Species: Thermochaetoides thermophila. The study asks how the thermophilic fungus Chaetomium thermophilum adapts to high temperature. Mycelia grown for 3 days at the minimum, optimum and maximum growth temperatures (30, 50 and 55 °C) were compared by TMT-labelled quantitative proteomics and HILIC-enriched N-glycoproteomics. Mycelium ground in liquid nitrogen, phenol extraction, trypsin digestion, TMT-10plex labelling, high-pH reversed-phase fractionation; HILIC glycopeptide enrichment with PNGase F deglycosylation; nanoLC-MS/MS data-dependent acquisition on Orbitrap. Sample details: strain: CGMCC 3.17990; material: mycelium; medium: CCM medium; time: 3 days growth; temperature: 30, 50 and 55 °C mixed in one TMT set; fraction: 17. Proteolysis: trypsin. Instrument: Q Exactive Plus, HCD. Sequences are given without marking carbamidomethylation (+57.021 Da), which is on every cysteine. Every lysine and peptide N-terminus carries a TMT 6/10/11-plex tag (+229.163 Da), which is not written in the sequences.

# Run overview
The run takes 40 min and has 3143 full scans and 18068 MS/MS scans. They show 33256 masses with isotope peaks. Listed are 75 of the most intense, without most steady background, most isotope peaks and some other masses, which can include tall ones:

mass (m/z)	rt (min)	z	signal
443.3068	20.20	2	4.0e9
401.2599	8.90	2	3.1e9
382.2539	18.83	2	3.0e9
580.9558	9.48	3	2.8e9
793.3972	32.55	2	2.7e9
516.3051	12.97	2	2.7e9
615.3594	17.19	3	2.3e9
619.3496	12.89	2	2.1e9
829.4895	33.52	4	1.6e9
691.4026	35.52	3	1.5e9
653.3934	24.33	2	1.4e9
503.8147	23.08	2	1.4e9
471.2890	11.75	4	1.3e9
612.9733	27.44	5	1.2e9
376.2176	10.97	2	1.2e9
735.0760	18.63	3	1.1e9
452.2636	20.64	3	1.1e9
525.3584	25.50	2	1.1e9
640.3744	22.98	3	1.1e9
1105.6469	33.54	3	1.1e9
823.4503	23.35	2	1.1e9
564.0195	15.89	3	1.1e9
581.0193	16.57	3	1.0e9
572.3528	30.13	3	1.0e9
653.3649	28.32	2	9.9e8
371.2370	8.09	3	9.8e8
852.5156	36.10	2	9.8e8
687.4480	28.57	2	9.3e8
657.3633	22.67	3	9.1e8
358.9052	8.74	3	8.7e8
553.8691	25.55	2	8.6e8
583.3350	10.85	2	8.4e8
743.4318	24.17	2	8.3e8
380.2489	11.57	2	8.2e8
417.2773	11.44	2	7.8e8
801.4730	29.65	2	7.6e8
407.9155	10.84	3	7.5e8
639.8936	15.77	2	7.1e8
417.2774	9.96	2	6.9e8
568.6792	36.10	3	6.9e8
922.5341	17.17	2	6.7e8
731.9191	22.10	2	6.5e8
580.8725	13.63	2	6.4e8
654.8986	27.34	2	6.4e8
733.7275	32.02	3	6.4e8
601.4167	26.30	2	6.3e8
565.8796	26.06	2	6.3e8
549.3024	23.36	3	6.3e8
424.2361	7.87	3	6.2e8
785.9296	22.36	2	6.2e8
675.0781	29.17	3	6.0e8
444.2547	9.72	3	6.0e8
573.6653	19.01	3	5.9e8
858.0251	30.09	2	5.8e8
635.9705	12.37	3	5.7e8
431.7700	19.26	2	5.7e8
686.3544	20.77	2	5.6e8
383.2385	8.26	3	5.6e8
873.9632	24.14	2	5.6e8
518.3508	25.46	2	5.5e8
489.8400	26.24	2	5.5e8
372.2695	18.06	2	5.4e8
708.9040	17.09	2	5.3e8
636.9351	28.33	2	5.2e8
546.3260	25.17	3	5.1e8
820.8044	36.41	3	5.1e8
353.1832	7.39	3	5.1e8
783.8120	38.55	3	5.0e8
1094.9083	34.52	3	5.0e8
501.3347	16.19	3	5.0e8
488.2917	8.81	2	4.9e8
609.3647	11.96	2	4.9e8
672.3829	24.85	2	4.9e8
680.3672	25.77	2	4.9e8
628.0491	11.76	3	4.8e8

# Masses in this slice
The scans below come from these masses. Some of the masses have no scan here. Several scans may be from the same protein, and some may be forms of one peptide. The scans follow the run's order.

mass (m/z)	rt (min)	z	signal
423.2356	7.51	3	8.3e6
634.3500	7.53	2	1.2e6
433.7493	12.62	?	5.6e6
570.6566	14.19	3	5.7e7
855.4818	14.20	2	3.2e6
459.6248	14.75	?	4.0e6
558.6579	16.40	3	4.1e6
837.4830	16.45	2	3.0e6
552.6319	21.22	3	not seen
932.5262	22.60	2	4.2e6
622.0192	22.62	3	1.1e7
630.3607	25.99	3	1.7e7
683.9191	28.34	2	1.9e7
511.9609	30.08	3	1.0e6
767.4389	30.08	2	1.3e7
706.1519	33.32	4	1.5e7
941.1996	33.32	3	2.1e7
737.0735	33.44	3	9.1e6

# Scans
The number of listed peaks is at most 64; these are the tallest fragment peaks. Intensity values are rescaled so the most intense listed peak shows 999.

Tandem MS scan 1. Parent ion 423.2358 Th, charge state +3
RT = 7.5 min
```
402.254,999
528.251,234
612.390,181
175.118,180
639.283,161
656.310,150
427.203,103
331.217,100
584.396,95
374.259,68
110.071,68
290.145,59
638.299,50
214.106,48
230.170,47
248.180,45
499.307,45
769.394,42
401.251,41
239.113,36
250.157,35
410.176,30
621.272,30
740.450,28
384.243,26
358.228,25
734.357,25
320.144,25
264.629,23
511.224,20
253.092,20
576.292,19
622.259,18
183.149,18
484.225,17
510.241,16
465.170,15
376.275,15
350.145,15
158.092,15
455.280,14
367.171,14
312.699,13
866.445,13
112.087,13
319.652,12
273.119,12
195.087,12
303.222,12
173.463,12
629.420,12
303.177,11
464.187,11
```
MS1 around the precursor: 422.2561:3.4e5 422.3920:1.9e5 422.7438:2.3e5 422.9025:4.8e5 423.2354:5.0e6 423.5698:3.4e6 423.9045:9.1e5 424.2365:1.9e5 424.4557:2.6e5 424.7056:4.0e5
Putative IDs:
* TAPLQTHDR (prob. 99%)
Protein: GTPase-activator protein for rho-like GTPases-like protein (CTHT_0057270, G0SCH7, Chaetomium thermophilum)
Labelled peaks: {"175.118": "y1", "290.145": "y2", "427.203": "y3", "214.106": "y3++", "528.251": "y4", "264.629": "y4++", "656.310": "y5", "769.394": "y6", "866.445": "y7", "331.217": "b1", "402.254": "b2", "499.307": "b3", "612.390": "b4", "740.450": "b5", "158.092": "y1-NH3", "273.119": "y2-NH3", "410.176": "y3-NH3", "510.241": "y4-H2O", "511.224": "y4-NH3", "638.299": "y5-H2O", "639.283": "y5-NH3", "319.652": "y5-H2O++", "320.144": "y5-NH3++", "384.243": "b2-H2O", "303.222": "a1", "374.259": "a2", "584.396": "a4", "239.113": "TH internal", "253.092": "HD internal", "367.171": "QTH internal", "110.071": "imm H", "112.087": "imm R-NH3", "230.170": "intact tag"}

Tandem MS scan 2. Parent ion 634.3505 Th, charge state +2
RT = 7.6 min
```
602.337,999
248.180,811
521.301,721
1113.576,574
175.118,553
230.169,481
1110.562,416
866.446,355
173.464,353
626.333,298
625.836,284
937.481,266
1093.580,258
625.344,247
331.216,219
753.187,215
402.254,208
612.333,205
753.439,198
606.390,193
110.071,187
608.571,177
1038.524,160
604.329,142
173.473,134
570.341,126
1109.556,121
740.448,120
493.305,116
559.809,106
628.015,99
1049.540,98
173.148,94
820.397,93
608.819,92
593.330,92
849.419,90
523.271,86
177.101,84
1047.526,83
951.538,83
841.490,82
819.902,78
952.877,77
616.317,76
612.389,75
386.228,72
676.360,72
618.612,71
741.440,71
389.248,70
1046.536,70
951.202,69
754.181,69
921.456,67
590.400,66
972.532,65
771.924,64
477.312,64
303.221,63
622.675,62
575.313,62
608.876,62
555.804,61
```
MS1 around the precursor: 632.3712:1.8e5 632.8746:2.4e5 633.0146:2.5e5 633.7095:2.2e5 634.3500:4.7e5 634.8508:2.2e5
Same neutral mass as scan 1, in a different charge state and at about the same time. Shared peaks include scan 1's b1, b2, b4, b5, y1 and y7.
Putative IDs:
* TAPLQTHDR (prob. 99%)
Protein: GTPase-activator protein for rho-like GTPases-like protein (CTHT_0057270, G0SCH7, Chaetomium thermophilum)
Labelled peaks: {"175.118": "y1", "866.446": "y7", "937.481": "y8", "331.216": "b1", "402.254": "b2", "612.389": "b4", "740.448": "b5", "841.490": "b6", "1093.580": "b8", "849.419": "y7-NH3", "303.221": "a1", "625.344": "parent-H2O++", "625.836": "parent-NH3++", "110.071": "imm H", "230.169": "intact tag", "626.333": "parent-NH3++ isotope"}

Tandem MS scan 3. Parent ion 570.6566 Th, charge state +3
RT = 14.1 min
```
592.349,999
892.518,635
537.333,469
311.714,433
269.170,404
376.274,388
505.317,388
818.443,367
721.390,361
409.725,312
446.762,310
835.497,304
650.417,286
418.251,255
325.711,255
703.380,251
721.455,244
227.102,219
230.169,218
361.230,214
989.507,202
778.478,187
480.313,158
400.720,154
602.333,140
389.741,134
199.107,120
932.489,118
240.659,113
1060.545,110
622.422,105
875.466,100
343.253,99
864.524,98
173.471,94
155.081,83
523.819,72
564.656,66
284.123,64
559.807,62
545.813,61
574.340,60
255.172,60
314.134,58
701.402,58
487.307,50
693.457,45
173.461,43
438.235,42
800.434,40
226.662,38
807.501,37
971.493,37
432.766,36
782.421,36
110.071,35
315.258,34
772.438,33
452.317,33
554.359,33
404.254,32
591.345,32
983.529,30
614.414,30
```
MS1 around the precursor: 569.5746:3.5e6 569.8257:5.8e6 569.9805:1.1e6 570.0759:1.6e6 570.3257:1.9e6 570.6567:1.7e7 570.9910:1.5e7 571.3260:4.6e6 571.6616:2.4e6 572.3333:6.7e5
Putative IDs:
* LHGLAGGGPESEK (prob. 99%)
Protein: Uncharacterized protein (CTHT_0035080, G0S6P1, Chaetomium thermophilum)
Labelled peaks: {"376.274": "y1", "505.317": "y2", "592.349": "y3", "721.390": "y4", "818.443": "y5", "409.725": "y5++", "875.466": "y6", "438.235": "y6++", "932.489": "y7", "989.507": "y8", "1060.545": "y9", "343.253": "b1", "480.313": "b2", "240.659": "b2++", "537.333": "b3", "269.170": "b3++", "650.417": "b4", "325.711": "b4++", "721.455": "b5", "361.230": "b5++", "778.478": "b6", "389.741": "b6++", "835.497": "b7", "418.251": "b7++", "892.518": "b8", "446.762": "b8++", "559.807": "b10++", "487.307": "y2-H2O", "574.340": "y3-H2O", "703.380": "y4-H2O", "800.434": "y5-H2O", "400.720": "y5-H2O++", "971.493": "y8-H2O", "315.258": "a1", "452.317": "a2", "622.422": "a4", "693.457": "a5", "807.501": "a7", "864.524": "a8", "564.656": "parent-H2O+++", "155.081": "GP internal", "199.107": "PE-CO internal", "227.102": "PE internal", "284.123": "GPE internal", "314.134": "PES internal", "110.071": "imm H", "230.169": "intact tag"}

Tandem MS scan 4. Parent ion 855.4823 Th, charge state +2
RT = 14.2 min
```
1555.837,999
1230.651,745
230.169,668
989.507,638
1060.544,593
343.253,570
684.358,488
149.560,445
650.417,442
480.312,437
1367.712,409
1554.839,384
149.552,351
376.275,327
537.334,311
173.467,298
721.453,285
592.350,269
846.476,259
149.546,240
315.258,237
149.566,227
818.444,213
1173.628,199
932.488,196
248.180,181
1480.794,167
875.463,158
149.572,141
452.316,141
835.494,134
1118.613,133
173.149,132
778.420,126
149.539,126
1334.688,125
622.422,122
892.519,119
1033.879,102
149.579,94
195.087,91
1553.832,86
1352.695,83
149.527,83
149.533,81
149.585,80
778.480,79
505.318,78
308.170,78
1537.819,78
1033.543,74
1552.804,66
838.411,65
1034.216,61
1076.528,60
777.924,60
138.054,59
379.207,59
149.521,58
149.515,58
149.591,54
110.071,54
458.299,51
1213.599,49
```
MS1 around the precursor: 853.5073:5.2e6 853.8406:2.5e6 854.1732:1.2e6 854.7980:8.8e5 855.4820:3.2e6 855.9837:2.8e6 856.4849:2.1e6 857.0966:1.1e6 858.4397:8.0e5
Same neutral mass as scan 3, at another charge and at about the same time. Shared peaks include that scan's y1, y2, y3, y5, y6, y7, y8 and y9.
Putative IDs:
* LHGLAGGGPESEK (prob. 99%)
Protein: Uncharacterized protein (CTHT_0035080, G0S6P1, Chaetomium thermophilum)
Labelled peaks: {"376.275": "y1", "505.318": "y2", "592.350": "y3", "818.444": "y5", "875.463": "y6", "932.488": "y7", "989.507": "y8", "1060.544": "y9", "1173.628": "y10", "1230.651": "y11", "1367.712": "y12", "684.358": "y12++", "343.253": "b1", "480.312": "b2", "537.334": "b3", "650.417": "b4", "721.453": "b5", "778.480": "b6", "835.494": "b7", "892.519": "b8", "1118.613": "b10", "1334.688": "b12", "315.258": "a1", "452.316": "a2", "622.422": "a4", "846.476": "parent-H2O++", "195.087": "HG internal", "308.170": "HGL internal", "379.207": "HGLA internal", "110.071": "imm H", "230.169": "intact tag"}

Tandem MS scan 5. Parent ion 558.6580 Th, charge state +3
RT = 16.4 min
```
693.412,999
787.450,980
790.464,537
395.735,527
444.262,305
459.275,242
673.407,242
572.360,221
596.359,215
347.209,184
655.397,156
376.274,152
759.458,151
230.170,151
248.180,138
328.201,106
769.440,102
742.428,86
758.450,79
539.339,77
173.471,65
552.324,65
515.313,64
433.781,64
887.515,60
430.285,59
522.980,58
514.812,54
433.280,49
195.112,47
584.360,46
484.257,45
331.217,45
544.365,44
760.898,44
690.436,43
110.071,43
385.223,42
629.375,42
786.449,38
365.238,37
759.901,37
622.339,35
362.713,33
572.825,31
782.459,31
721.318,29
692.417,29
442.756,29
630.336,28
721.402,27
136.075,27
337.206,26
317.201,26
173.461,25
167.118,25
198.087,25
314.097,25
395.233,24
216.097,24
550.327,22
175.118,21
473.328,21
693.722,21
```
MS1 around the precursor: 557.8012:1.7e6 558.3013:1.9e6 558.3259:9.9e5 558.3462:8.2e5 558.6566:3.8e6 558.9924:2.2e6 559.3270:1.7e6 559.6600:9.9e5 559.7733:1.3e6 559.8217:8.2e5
Putative IDs:
* TQLTNPPPGYK (prob. 99%)
Protein: Replication factor C subunit 2 (CTHT_0009490, G0S0C1, Chaetomium thermophilum)
Labelled peaks: {"376.274": "y1", "539.339": "y2", "596.359": "y3", "693.412": "y4", "347.209": "y4++", "790.464": "y5", "395.735": "y5++", "887.515": "y6", "444.262": "y6++", "331.217": "b1", "459.275": "b2", "572.360": "b3", "673.407": "b4", "787.450": "b5", "655.397": "b4-H2O", "769.440": "b5-H2O", "544.365": "a3", "759.458": "a5", "167.118": "PP-CO internal", "195.112": "PP internal", "198.087": "TN-H2O internal", "216.097": "TN internal", "136.075": "imm Y", "230.170": "intact tag"}

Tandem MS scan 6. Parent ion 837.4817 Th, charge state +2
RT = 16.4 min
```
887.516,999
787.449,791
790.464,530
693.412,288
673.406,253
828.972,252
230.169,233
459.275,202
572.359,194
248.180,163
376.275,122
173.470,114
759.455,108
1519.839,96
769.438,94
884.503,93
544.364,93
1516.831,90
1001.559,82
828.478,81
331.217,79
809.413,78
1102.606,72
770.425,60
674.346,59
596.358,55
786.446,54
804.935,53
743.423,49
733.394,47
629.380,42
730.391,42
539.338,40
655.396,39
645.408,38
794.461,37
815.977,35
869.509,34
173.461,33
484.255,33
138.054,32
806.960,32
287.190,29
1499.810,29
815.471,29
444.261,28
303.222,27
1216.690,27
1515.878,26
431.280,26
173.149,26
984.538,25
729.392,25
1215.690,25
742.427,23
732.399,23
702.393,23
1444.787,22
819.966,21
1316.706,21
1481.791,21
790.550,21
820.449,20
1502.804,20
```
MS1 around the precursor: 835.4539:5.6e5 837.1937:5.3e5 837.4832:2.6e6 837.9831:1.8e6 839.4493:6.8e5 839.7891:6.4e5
Same neutral mass as scan 5, in a different charge state and at about the same time. The peaks in common include scan 5's b5, y1, y2, y3, y4, y5, y6 and y6++.
Putative IDs:
* TQLTNPPPGYK (prob. 99%)
Protein: Replication factor C subunit 2 (CTHT_0009490, G0S0C1, Chaetomium thermophilum)
Labelled peaks: {"376.275": "y1", "539.338": "y2", "596.358": "y3", "693.412": "y4", "790.464": "y5", "887.516": "y6", "444.261": "y6++", "1001.559": "y7", "1102.606": "y8", "1215.690": "y9", "331.217": "b1", "459.275": "b2", "572.359": "b3", "673.406": "b4", "787.449": "b5", "884.503": "b6", "984.538": "y7-NH3", "655.396": "b4-H2O", "769.438": "b5-H2O", "770.425": "b5-NH3", "303.222": "a1", "431.280": "a2", "544.364": "a3", "645.408": "a4", "759.455": "a5", "828.478": "parent-H2O++", "828.972": "parent-NH3++", "230.169": "intact tag", "1216.690": "y9 isotope"}

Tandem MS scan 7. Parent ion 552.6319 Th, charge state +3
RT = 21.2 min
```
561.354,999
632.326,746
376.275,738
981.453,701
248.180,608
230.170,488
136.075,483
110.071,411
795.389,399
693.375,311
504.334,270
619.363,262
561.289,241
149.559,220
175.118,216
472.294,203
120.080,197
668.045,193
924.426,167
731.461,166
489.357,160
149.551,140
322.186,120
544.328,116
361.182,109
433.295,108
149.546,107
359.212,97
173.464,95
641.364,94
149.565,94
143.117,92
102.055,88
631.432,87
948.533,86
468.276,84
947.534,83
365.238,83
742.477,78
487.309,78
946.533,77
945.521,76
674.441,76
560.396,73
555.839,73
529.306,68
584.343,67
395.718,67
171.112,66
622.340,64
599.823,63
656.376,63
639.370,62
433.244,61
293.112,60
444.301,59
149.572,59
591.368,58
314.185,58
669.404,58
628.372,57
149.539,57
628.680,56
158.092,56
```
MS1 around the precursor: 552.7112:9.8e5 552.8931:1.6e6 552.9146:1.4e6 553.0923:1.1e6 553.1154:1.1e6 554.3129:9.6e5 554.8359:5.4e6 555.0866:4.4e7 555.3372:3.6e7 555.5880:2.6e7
Putative IDs:
* MAEAYEGLGQK picked at isotope +1 (prob. 99%)
Protein: SET domain-containing protein (CTHT_0055420, G0SC03, Chaetomium thermophilum)
Labelled peaks: {"376.275": "y1", "504.334": "y2", "561.354": "y3", "674.441": "y4", "731.461": "y5", "561.289": "b3", "632.326": "b4", "795.389": "b5", "924.426": "b6", "981.453": "b7", "487.309": "y2-NH3", "544.328": "y3-NH3", "143.117": "GL-CO internal", "171.112": "GL internal", "293.112": "YE internal", "102.055": "imm E", "136.075": "imm Y", "230.170": "intact tag"}

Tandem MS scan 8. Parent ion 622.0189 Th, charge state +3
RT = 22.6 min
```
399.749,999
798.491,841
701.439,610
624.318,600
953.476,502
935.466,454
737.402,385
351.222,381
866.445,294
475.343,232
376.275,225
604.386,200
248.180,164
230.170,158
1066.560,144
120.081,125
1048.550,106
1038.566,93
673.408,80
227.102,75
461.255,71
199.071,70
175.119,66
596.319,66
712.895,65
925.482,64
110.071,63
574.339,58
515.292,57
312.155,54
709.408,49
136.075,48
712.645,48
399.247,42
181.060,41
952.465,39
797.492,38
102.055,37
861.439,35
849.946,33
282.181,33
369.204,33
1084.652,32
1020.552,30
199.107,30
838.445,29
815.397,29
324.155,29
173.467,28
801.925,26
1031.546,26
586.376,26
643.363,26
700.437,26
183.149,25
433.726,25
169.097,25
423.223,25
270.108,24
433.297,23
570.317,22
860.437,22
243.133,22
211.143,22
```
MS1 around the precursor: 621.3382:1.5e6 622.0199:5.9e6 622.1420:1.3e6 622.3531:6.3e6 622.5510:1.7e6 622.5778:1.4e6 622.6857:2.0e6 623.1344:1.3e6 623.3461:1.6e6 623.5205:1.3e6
Putative IDs:
* SSGYIESLPPEVK (prob. 99%)
Protein: Putative nucleosome assembly protein (CTHT_0028090, G0S7G8, Chaetomium thermophilum)
Labelled peaks: {"376.275": "y1", "475.343": "y2", "604.386": "y3", "701.439": "y4", "351.222": "y4++", "798.491": "y5", "399.749": "y5++", "461.255": "b3", "624.318": "b4", "737.402": "b5", "866.445": "b6", "953.476": "b7", "1066.560": "b8", "586.376": "y3-H2O", "935.466": "b7-H2O", "1048.550": "b8-H2O", "596.319": "a4", "709.408": "a5", "838.445": "a6", "925.482": "a7", "1038.566": "a8", "183.149": "LP-CO internal", "199.107": "PE-CO internal", "211.143": "LP internal", "227.102": "PE internal", "243.133": "IE internal", "324.155": "PPE internal", "423.223": "PPEV internal", "102.055": "imm E", "136.075": "imm Y", "230.170": "intact tag"}

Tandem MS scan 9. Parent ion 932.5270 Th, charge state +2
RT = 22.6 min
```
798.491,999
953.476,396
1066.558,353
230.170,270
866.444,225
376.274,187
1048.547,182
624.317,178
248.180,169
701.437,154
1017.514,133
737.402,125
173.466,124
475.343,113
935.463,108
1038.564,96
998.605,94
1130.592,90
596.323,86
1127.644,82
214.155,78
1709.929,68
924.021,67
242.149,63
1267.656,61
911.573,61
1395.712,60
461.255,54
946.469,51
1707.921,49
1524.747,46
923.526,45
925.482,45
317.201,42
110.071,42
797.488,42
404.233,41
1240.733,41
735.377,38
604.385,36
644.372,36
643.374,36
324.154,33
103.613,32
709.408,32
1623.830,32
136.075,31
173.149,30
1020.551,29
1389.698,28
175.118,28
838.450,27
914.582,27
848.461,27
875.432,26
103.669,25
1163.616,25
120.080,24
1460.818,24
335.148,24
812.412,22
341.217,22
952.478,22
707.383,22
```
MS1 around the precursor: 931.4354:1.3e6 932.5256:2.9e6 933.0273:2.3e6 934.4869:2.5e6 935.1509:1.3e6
Same neutral mass as scan 8, at another charge and at about the same time. The peaks in common include that scan's b6, b7, b8, y1, y2, y3, y4 and y5.
Putative IDs:
* SSGYIESLPPEVK (prob. 99%)
Protein: Putative nucleosome assembly protein (CTHT_0028090, G0S7G8, Chaetomium thermophilum)
Labelled peaks: {"376.274": "y1", "475.343": "y2", "604.385": "y3", "701.437": "y4", "798.491": "y5", "911.573": "y6", "998.605": "y7", "1127.644": "y8", "1240.733": "y9", "1460.818": "y11", "317.201": "b1", "404.233": "b2", "461.255": "b3", "624.317": "b4", "737.402": "b5", "866.444": "b6", "953.476": "b7", "1066.558": "b8", "1163.616": "b9", "1389.698": "b11", "935.463": "b7-H2O", "1048.547": "b8-H2O", "596.323": "a4", "709.408": "a5", "838.450": "a6", "925.482": "a7", "1038.564": "a8", "923.526": "parent-H2O++", "324.154": "PPE internal", "136.075": "imm Y", "230.170": "intact tag", "924.021": "parent-H2O++ isotope"}

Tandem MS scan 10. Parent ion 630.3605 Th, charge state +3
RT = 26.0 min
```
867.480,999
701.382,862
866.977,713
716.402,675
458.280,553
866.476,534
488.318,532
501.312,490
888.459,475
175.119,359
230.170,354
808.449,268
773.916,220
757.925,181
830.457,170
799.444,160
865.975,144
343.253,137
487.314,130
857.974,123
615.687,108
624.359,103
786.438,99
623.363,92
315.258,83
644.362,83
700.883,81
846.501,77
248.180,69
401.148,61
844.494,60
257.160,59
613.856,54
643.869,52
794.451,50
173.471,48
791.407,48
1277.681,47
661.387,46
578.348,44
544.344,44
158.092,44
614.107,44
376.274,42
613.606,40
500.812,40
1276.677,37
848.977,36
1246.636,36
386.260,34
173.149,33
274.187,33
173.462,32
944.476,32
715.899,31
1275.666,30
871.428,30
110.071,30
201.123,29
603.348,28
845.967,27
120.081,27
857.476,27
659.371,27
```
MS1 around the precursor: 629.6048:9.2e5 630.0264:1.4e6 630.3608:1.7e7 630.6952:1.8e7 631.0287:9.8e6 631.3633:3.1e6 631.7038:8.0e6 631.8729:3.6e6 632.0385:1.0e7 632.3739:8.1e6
Putative IDs:
* IDWKPGMDLTVR (prob. 99%)
Protein: Putative nucleosome assembly protein (CTHT_0028090, G0S7G8, Chaetomium thermophilum)
Labelled peaks: {"175.119": "y1", "274.187": "y2", "488.318": "y4", "603.348": "y5", "791.407": "y7", "888.459": "y8", "623.363": "y9++", "716.402": "y10++", "773.916": "y11++", "343.253": "b1", "458.280": "b2", "644.362": "b3", "501.312": "b4++", "578.348": "b6++", "643.869": "b7++", "701.382": "b8++", "757.925": "b9++", "808.449": "b10++", "857.974": "b11++", "158.092": "y1-NH3", "257.160": "y2-NH3", "871.428": "y8-NH3", "799.444": "b10-H2O++", "848.977": "b11-H2O++", "315.258": "a1", "624.359": "parent-H2O+++", "201.123": "TV internal", "401.148": "PGMD internal", "544.344": "WK internal", "659.371": "DWK internal", "230.170": "intact tag"}

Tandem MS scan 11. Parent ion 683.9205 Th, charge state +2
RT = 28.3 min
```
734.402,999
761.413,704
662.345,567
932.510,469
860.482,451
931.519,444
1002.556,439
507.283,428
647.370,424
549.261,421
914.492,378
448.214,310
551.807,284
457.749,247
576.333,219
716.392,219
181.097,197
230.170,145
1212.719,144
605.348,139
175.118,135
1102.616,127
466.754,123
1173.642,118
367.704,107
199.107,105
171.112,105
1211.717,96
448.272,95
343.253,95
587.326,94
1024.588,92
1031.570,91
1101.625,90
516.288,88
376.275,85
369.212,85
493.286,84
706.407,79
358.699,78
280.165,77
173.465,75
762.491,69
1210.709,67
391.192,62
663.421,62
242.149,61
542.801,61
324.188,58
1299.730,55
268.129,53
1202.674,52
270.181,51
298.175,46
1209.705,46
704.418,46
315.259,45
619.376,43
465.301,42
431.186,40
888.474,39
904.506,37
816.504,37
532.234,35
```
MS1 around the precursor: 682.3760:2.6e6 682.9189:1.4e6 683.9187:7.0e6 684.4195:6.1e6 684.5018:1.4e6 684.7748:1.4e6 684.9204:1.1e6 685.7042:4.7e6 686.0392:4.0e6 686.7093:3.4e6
Putative IDs: unidentified

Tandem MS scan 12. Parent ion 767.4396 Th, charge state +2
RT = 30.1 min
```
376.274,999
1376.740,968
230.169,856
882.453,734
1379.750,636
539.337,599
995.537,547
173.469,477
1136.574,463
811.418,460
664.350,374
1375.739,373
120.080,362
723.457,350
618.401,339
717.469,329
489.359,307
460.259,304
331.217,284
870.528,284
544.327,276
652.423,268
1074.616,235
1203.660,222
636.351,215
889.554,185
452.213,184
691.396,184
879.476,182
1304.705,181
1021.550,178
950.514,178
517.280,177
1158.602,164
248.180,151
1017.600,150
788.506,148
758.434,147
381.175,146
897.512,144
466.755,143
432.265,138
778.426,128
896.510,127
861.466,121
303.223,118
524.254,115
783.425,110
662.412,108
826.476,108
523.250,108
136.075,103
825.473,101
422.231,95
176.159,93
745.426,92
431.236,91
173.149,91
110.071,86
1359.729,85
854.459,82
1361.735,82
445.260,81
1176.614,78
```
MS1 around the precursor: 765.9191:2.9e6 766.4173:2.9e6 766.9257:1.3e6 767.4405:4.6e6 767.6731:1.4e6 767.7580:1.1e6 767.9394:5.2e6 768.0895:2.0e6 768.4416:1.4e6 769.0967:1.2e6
Putative IDs:
* TEGFFAIYK (prob. 99%)
Protein: Putative mitochondrial oxaloacetate protein (CTHT_0071090, G0SFJ8, Chaetomium thermophilum)
Labelled peaks: {"376.274": "y1", "539.337": "y2", "652.423": "y3", "723.457": "y4", "870.528": "y5", "1017.600": "y6", "1074.616": "y7", "1203.660": "y8", "331.217": "b1", "460.259": "b2", "517.280": "b3", "664.350": "b4", "811.418": "b5", "882.453": "b6", "995.537": "b7", "1158.602": "b8", "303.223": "a1", "432.265": "a2", "636.351": "a4", "783.425": "a5", "854.459": "a6", "758.434": "parent-H2O++", "120.080": "imm F", "136.075": "imm Y", "230.169": "intact tag"}

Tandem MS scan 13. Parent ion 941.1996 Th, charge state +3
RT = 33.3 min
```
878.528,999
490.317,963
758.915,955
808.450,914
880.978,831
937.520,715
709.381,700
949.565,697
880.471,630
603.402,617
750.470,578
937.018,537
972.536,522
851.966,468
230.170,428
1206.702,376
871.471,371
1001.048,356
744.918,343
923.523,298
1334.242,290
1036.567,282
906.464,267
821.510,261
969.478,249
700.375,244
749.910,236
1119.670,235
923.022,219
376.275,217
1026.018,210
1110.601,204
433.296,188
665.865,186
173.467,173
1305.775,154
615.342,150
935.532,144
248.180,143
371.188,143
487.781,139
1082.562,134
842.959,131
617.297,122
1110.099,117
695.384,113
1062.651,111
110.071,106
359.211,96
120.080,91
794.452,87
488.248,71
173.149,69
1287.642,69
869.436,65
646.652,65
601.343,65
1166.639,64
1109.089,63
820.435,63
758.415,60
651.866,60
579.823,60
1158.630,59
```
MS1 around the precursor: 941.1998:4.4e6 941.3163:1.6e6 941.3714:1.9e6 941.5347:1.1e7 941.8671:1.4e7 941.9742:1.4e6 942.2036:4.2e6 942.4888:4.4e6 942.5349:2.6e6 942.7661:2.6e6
Putative IDs:
* EEEKPSATSVVSGLAGAFLGGK (prob. 99%)
Protein: Uncharacterized protein (CTHT_0035080, G0S6P1, Chaetomium thermophilum)
Labelled peaks: {"376.275": "y1", "433.296": "y2", "490.317": "y3", "603.402": "y4", "750.470": "y5", "821.510": "y6", "878.528": "y7", "949.565": "y8", "1062.651": "y9", "1119.670": "y10", "1206.702": "y11", "1305.775": "y12", "359.211": "b1", "617.297": "b3", "487.781": "b4++", "1158.630": "b6", "579.823": "b6++", "615.342": "b7++", "665.865": "b8++", "709.381": "b9++", "758.915": "b10++", "808.450": "b11++", "851.966": "b12++", "880.471": "b13++", "937.018": "b14++", "972.536": "b15++", "1001.048": "b16++", "1036.567": "b17++", "1110.099": "b18++", "1166.639": "b19++", "700.375": "b9-H2O++", "749.910": "b10-H2O++", "842.959": "b12-H2O++", "871.471": "b13-H2O++", "935.532": "parent-NH3+++", "120.080": "imm F", "230.170": "intact tag", "880.978": "b13++ isotope", "937.520": "b14++ isotope", "1110.601": "b18++ isotope"}

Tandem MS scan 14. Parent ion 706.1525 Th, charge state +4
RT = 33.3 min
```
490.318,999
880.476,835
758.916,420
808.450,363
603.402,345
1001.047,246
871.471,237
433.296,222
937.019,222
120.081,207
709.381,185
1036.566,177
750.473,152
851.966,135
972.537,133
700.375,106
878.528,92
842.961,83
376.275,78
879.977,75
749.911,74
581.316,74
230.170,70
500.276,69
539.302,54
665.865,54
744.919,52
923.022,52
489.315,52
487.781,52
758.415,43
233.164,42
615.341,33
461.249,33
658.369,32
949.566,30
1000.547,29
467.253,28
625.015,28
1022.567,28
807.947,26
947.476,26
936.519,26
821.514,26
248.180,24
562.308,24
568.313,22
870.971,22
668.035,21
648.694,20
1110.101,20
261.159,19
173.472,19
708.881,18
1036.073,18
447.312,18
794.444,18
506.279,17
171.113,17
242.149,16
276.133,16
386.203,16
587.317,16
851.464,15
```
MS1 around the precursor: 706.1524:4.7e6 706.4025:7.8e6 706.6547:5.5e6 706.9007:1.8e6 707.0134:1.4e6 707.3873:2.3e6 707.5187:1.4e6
Same neutral mass as scan 13, in a different charge state and at about the same time. Shared peaks include scan 13's y1, y2, y3, y4, y5, y6, y7 and y8.
Putative IDs:
* EEEKPSATSVVSGLAGAFLGGK (prob. 99%)
Protein: Uncharacterized protein (CTHT_0035080, G0S6P1, Chaetomium thermophilum)
Labelled peaks: {"376.275": "y1", "433.296": "y2", "490.318": "y3", "603.402": "y4", "750.473": "y5", "821.514": "y6", "878.528": "y7", "949.566": "y8", "487.781": "b4++", "615.341": "b7++", "665.865": "b8++", "709.381": "b9++", "758.916": "b10++", "808.450": "b11++", "851.966": "b12++", "880.476": "b13++", "937.019": "b14++", "972.537": "b15++", "1001.047": "b16++", "1036.566": "b17++", "1110.101": "b18++", "700.375": "b9-H2O++", "749.911": "b10-H2O++", "842.961": "b12-H2O++", "871.471": "b13-H2O++", "171.113": "GL internal", "233.164": "FL-CO internal", "242.149": "GLA internal", "261.159": "FL internal", "276.133": "GAF internal", "120.081": "imm F", "230.170": "intact tag"}

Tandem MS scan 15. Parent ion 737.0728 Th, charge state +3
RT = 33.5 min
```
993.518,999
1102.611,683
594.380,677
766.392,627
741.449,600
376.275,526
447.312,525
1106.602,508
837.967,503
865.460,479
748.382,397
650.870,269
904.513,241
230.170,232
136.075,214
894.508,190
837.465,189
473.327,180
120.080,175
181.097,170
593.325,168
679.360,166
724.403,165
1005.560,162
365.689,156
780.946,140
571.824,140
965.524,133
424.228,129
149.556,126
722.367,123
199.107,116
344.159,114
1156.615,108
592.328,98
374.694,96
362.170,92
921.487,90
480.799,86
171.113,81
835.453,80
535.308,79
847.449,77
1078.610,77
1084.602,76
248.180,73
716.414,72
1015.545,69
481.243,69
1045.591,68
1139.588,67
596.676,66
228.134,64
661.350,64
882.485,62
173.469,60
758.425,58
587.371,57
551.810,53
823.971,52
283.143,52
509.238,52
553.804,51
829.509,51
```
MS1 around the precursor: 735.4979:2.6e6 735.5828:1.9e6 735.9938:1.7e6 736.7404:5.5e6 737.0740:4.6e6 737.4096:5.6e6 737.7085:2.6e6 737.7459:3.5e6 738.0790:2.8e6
Putative IDs:
* TGFGSSVQLPTYFFAK picked at isotope +1 (prob. 99%)
Protein: Putative mitochondrial oxaloacetate protein (CTHT_0071090, G0SFJ8, Chaetomium thermophilum)
Labelled peaks: {"376.275": "y1", "447.312": "y2", "594.380": "y3", "741.449": "y4", "904.513": "y5", "1005.560": "y6", "1102.611": "y7", "551.810": "y7++", "535.308": "b3", "592.328": "b4", "679.360": "b5", "766.392": "b6", "865.460": "b7", "993.518": "b8", "1106.602": "b9", "1084.602": "y7-H2O", "661.350": "b5-H2O", "748.382": "b6-H2O", "847.449": "b7-H2O", "837.465": "a7", "965.524": "a8", "1078.610": "a9", "171.113": "PT-CO internal", "181.097": "PT-H2O internal", "199.107": "PT internal", "228.134": "VQ internal", "344.159": "PTY-H2O internal", "362.170": "PTY internal", "509.238": "PTYF internal", "120.080": "imm F", "136.075": "imm Y", "230.170": "intact tag"}

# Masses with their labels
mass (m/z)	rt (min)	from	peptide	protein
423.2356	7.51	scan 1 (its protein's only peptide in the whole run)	TAPLQTHDR	GTPase-activator protein for rho-like GTPases-like protein (G0SCH7) (rests on one peptide)
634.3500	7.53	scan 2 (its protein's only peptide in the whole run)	TAPLQTHDR	GTPase-activator protein for rho-like GTPases-like protein (G0SCH7) (rests on one peptide)
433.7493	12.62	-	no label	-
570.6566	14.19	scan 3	LHGLAGGGPESEK	Uncharacterized protein (G0S6P1)
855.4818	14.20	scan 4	LHGLAGGGPESEK	Uncharacterized protein (G0S6P1)
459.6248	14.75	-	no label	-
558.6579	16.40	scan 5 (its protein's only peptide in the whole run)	TQLTNPPPGYK	Replication factor C subunit 2 (G0S0C1) (rests on one peptide)
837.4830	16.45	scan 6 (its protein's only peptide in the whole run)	TQLTNPPPGYK	Replication factor C subunit 2 (G0S0C1) (rests on one peptide)
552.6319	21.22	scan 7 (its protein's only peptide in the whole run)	MAEAYEGLGQK picked at isotope +1	SET domain-containing protein (G0SC03) (rests on one peptide)
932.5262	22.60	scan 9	SSGYIESLPPEVK	Putative nucleosome assembly protein (G0S7G8)
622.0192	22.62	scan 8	SSGYIESLPPEVK	Putative nucleosome assembly protein (G0S7G8)
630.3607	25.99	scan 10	IDWKPGMDLTVR	Putative nucleosome assembly protein (G0S7G8)
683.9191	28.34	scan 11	no label	-
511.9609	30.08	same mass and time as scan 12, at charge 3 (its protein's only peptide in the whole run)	TEGFFAIYK	Putative mitochondrial oxaloacetate protein (G0SFJ8) (rests on one peptide)
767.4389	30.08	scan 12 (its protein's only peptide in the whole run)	TEGFFAIYK	Putative mitochondrial oxaloacetate protein (G0SFJ8) (rests on one peptide)
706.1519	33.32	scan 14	EEEKPSATSVVSGLAGAFLGGK	Uncharacterized protein (G0S6P1)
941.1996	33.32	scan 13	EEEKPSATSVVSGLAGAFLGGK	Uncharacterized protein (G0S6P1)
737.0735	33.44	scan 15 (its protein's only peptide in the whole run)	TGFGSSVQLPTYFFAK picked at isotope +1	Putative mitochondrial oxaloacetate protein (G0SFJ8) (rests on one peptide)

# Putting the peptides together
- Scans 3, 4, 13 and 14: 2 peptides of Uncharacterized protein (CTHT_0035080, G0S6P1, Chaetomium thermophilum). These scans cover residues 43-55 and 113-134 of its 135 residues.
- Scans 8, 9 and 10: 2 peptides of Putative nucleosome assembly protein (CTHT_0028090, G0S7G8, Chaetomium thermophilum). These scans cover residues 75-87 and 265-276 of its 408 residues.
- Scans 12 and 15: 2 peptides of Putative mitochondrial oxaloacetate protein (CTHT_0071090, G0SFJ8, Chaetomium thermophilum). These scans cover residues 182-197 and 259-267 of its 310 residues.